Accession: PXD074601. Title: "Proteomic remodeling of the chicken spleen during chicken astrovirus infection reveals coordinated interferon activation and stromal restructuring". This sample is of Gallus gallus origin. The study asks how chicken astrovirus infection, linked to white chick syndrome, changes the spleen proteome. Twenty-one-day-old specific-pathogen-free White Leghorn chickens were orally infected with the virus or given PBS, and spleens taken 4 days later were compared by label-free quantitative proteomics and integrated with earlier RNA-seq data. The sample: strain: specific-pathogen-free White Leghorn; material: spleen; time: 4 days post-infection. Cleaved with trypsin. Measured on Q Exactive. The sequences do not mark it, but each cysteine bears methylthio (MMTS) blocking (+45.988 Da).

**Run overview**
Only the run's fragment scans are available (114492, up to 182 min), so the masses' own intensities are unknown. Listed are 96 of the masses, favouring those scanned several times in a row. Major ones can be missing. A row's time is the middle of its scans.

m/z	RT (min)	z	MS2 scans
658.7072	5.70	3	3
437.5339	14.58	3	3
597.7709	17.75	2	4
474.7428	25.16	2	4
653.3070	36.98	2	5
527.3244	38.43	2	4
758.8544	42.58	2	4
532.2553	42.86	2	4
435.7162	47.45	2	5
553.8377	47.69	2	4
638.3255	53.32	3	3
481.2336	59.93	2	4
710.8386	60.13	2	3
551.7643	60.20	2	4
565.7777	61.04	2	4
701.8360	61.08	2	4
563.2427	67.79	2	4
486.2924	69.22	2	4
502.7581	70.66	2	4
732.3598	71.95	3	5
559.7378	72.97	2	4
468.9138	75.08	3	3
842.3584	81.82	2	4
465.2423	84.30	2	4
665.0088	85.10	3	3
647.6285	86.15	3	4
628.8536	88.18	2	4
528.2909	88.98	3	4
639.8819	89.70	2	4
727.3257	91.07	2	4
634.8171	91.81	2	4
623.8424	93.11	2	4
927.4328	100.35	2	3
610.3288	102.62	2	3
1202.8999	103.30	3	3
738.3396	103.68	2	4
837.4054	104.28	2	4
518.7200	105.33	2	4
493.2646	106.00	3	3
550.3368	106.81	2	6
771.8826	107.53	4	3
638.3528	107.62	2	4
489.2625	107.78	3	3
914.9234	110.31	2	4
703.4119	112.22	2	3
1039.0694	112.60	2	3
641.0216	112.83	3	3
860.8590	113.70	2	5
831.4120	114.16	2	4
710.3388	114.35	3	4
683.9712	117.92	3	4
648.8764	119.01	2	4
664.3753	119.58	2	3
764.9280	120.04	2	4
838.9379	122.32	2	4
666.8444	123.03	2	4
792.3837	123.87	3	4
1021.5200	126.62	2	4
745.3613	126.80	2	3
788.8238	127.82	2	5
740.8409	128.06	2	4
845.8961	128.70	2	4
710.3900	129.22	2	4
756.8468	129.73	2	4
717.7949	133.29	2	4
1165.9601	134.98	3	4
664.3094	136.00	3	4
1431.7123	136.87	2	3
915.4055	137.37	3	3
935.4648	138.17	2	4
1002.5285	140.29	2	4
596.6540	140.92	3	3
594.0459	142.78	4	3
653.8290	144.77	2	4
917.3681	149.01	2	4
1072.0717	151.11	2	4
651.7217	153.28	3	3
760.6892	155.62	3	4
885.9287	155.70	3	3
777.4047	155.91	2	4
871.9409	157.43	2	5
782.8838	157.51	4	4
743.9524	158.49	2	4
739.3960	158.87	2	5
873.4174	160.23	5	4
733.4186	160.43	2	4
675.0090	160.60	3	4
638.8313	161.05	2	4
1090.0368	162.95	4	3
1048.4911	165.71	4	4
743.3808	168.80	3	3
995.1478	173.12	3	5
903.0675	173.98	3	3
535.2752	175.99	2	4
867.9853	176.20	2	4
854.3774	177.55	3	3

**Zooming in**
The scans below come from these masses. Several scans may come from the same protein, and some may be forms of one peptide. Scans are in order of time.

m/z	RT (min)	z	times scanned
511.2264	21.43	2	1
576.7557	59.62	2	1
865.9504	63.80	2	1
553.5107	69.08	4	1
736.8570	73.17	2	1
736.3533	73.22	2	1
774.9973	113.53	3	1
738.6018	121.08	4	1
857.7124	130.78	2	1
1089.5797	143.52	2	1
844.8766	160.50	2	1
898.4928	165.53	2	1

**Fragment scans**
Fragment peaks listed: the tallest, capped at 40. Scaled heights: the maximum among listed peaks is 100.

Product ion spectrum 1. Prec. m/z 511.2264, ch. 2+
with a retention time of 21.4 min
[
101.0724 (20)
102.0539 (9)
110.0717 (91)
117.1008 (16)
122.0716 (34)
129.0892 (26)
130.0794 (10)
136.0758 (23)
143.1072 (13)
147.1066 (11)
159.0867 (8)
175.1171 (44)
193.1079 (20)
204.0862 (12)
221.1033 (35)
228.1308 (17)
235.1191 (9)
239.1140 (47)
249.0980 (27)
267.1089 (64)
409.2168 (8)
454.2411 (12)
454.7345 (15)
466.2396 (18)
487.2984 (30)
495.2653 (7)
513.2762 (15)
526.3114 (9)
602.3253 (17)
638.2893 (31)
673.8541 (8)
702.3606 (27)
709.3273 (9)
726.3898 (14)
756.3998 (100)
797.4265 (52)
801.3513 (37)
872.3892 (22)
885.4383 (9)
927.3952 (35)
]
Matched peaks: none
Peptide candidates: not identified

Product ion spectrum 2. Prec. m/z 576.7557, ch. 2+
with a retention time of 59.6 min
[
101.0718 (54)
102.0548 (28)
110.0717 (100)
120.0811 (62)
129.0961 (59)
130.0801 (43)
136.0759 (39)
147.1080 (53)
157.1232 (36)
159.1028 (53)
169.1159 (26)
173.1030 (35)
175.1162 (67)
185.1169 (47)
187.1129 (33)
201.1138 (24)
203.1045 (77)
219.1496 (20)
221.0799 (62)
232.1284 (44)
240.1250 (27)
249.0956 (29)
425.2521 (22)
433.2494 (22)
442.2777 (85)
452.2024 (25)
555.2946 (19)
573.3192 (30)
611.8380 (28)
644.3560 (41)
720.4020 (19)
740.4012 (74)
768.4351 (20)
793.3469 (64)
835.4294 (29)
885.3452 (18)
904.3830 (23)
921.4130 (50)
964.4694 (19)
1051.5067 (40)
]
Matched peaks: y1 at 175.12, b2 at 203.10, imm. E at 102.05
Peptide candidates: {"TTSEELACPR": "uncertain, 60%"}

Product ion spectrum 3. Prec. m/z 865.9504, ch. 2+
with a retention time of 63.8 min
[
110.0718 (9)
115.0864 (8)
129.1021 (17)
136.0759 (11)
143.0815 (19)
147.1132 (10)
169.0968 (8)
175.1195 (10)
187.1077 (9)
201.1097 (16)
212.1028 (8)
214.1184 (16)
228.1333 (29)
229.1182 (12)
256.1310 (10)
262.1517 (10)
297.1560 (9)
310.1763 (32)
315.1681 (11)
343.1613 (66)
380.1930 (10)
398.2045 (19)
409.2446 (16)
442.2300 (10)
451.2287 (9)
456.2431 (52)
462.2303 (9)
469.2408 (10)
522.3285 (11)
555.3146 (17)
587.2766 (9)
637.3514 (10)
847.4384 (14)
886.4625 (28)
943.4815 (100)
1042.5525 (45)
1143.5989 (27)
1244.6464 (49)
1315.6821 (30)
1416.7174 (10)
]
Matched peaks: none
Peptide candidates: unassigned

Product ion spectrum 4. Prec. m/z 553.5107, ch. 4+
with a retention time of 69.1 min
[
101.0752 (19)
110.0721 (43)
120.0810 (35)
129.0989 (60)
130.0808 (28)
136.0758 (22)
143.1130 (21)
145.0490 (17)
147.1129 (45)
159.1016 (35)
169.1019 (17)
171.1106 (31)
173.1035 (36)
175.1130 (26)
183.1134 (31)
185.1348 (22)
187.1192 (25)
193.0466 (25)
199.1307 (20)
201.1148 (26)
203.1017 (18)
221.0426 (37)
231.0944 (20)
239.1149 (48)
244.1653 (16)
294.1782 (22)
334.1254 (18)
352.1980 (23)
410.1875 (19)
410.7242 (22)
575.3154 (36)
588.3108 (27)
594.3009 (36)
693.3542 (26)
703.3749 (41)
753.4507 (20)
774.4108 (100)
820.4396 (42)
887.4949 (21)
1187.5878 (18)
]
Matched peaks: none
Peptide candidates: unassigned

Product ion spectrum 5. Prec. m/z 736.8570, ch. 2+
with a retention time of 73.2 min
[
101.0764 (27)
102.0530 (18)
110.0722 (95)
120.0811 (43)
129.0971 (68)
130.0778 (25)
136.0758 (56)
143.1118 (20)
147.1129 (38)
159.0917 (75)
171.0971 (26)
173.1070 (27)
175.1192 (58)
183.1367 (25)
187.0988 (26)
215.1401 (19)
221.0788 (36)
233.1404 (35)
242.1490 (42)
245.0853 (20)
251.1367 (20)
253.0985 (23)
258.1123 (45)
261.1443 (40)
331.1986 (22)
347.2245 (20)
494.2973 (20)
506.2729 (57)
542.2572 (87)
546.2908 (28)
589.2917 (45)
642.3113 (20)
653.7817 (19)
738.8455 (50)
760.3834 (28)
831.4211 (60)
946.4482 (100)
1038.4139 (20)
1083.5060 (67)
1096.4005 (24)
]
Matched peaks: y1 at 175.12, y4 at 546.29, y6 at 760.38, y7 at 831.42, y8 at 946.45, y9 at 1083.51, y9^2+ at 542.26, y11^2+ at 642.31, imm. H at 110.07
Peptide candidates: {"TSSLHDAVDELER as its M+1 isotope": "secure, 99%"}

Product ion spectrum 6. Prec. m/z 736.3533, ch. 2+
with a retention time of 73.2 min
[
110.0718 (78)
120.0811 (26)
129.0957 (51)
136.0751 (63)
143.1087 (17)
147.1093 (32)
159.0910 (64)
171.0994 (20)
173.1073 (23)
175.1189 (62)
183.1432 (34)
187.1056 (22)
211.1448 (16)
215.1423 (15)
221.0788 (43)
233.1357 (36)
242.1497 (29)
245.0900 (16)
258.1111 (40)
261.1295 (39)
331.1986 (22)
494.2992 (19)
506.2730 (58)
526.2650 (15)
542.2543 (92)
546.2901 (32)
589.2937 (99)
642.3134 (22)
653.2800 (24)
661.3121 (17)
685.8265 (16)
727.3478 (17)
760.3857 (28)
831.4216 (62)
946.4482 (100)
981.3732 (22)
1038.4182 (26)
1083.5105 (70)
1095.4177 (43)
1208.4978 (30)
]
Matched peaks: y1 at 175.12, y4 at 546.29, y5 at 661.31, y6 at 760.39, y7 at 831.42, y8 at 946.45, y9 at 1083.51, y9^2+ at 542.25, y11^2+ at 642.31, y12^2+ at 685.83, b5 at 526.27, b3-H2O at 258.11, parent-H2O^2+ at 727.35, imm. H at 110.07
Peptide candidates: {"TSSLHDAVDELER": "secure, 99%"}
Probable second peptide in the scan: YPLNCQDPTSER (2+, m/z 734.81): y5 at 589.29, y8 at 981.37, y9 at 1095.42, y10 at 1208.50

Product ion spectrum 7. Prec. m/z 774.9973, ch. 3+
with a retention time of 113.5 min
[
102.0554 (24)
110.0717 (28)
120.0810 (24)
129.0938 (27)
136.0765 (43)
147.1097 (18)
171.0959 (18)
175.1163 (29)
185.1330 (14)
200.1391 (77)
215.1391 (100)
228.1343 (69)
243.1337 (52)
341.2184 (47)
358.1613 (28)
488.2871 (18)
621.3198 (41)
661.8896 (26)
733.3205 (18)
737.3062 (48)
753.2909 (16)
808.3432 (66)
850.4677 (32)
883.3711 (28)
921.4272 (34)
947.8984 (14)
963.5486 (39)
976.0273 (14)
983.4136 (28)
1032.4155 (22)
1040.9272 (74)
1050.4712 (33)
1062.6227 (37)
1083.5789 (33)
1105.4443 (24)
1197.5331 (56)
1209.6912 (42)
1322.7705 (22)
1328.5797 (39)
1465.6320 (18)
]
Matched peaks: y1 at 175.12, y6 at 737.31, y7 at 808.34, y8 at 921.43, y9 at 1050.47, y10 at 1197.53, y11 at 1328.58, y12 at 1465.63, y12^2+ at 733.32, y15^2+ at 883.37, y16^2+ at 947.90, y17^2+ at 983.41, y18^2+ at 1040.93, y19^2+ at 1105.44, b2 at 243.13, b3 at 358.16, y18-NH3^2+ at 1032.42, a2 at 215.14, imm. E at 102.06, imm. H at 110.07, imm. F at 120.08
Peptide candidates: {"LEDAEGNEHMFEIAGNMMER": "secure, 99%"}
Probable second peptide in the scan: NILFVITKPDVYK (2+, m/z 775.45): b2 at 228.13, b3 at 341.22, b4 at 488.29, y5 at 621.32, y7 at 850.47, y8 at 963.55, y9 at 1062.62, y10 at 1209.69, y11 at 1322.77

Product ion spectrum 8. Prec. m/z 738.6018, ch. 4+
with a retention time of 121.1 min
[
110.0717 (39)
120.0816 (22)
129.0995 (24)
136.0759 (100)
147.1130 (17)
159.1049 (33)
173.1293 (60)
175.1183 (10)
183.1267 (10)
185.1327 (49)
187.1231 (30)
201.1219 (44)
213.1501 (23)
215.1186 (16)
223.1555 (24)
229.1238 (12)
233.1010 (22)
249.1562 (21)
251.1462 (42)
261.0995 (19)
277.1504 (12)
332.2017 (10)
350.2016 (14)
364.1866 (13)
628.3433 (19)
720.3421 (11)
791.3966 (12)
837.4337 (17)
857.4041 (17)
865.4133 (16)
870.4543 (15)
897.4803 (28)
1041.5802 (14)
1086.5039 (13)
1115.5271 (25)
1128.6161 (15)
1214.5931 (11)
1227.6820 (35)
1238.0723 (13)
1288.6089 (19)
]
Matched peaks: y1 at 147.11, y6 at 720.34, y7 at 857.40, y9 at 1086.50, y16^2+ at 870.45, y22^2+ at 1238.07, b2 at 201.12, b3 at 364.19, a2 at 173.13, imm. H at 110.07, imm. Y at 136.08
Peptide candidates: {"SLYLTYCANHPSAVSVLTQHSDELEK": "probable, 90%"}

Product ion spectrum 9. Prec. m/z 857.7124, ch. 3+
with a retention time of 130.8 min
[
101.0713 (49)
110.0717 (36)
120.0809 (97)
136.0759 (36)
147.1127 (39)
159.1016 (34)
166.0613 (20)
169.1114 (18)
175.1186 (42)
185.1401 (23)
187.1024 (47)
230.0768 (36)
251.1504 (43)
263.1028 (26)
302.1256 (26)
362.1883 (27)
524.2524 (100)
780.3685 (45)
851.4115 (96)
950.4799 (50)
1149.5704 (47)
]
Matched peaks: none
Peptide candidates: no peptide assigned

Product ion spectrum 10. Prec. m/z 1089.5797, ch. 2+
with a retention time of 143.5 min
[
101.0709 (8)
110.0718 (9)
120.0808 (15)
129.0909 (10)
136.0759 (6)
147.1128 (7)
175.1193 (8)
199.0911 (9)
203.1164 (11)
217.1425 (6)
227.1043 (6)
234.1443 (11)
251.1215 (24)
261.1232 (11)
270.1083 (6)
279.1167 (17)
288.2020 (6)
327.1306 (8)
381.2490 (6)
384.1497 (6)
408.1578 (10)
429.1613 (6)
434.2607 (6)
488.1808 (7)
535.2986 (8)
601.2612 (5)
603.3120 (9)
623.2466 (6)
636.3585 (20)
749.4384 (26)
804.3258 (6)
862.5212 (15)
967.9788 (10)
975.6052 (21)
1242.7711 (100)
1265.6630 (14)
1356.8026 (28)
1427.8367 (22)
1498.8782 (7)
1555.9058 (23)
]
Matched peaks: y1 at 147.11, y2 at 234.14, y4 at 434.26, y6 at 636.36, y7 at 749.44, y8 at 862.52, y9 at 975.61, y12 at 1242.77, y13 at 1356.80, y14 at 1427.84, y15 at 1498.88, y16 at 1555.91, b2 at 279.12, b3 at 408.16, b5 at 623.25, b8-H2O at 804.33, a2 at 251.12, int. PGIL at 381.25, imm. Q at 101.07, imm. F at 120.08
Peptide candidates: {"FMESQGAANPGILILTTSLSK": "secure, 99%"}

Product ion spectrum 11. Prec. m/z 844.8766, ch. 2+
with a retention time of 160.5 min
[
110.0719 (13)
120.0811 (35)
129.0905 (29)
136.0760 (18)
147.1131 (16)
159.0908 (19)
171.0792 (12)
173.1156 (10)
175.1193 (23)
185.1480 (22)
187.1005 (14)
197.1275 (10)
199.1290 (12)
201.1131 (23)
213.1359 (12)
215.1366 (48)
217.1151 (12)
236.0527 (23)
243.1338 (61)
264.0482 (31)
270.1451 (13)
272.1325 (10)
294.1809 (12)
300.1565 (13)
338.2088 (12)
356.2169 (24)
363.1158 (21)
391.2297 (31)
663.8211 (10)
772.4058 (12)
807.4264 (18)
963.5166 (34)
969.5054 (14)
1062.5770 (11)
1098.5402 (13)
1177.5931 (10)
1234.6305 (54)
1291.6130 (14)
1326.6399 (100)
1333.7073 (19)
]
Matched peaks: y1 at 175.12, y7 at 969.51, y8 at 1098.54, y10 at 1326.64, y10^2+ at 663.82, b2 at 264.05, b3 at 363.12, a2 at 236.05, imm. F at 120.08, imm. Y at 136.08
Peptide candidates: {"NCVPMEFEEYLLR": "probable, 90%"}
Probable second peptide in the scan: EILVGDVGVTVTDPFK (2+, m/z 844.96): y1 at 147.11, b2 at 243.13, y2 at 294.18, b3 at 356.22, y7 at 807.43, y9 at 963.52, y10 at 1062.58, y12 at 1234.63, y13 at 1333.71

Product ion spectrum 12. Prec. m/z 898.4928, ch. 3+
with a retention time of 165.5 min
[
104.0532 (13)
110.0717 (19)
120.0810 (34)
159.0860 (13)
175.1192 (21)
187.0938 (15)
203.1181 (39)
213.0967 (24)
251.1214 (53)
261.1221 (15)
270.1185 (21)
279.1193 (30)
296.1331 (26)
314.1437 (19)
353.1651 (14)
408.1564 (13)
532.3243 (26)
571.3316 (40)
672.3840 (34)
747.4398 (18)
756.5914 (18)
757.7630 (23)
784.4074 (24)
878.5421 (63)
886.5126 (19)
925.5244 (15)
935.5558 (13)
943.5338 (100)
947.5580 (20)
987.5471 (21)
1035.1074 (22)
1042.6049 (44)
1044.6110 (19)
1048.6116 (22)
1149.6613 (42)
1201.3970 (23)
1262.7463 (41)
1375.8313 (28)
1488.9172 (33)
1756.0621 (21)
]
Matched peaks: y1 at 175.12, y4 at 532.32, y6 at 747.44, y8 at 947.56, y9 at 1048.61, y10 at 1149.66, y11 at 1262.75, y12 at 1375.83, y13 at 1488.92, y16 at 1756.06, y16^2+ at 878.54, y17^2+ at 935.56, y20^2+ at 1035.11, b2 at 279.12, b3 at 408.16, a2 at 251.12, int. GAAN at 314.14, imm. M at 104.05, imm. F at 120.08
Peptide candidates: {"FMESQGAANPGILILTTSLSKPFLR as its M+2 isotope": "secure, 99%"}

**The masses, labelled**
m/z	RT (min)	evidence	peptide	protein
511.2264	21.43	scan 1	unknown	-
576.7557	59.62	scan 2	TTSEELACPR (uncertain)	XPO6, if the peptide is right
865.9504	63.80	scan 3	unknown	-
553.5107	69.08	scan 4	unknown	-
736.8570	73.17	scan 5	TSSLHDAVDELER as its M+1 isotope	NBAS
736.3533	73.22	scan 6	TSSLHDAVDELER	NBAS
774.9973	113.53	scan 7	LEDAEGNEHMFEIAGNMMER	ARHGEF6
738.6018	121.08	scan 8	SLYLTYCANHPSAVSVLTQHSDELEK	ARHGEF6
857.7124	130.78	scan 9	unknown	-
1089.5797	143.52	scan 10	FMESQGAANPGILILTTSLSK	ARHGEF6
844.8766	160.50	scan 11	NCVPMEFEEYLLR	XPO6
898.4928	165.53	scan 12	FMESQGAANPGILILTTSLSKPFLR as its M+2 isotope	ARHGEF6

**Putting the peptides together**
- Scans 7, 8, 10 and 12: 4 peptides of Rho guanine nucleotide exchange factor 6 (ARHGEF6, Q5ZLR6). These scans cover residues 321-371 and 498-517 of its 764 residues.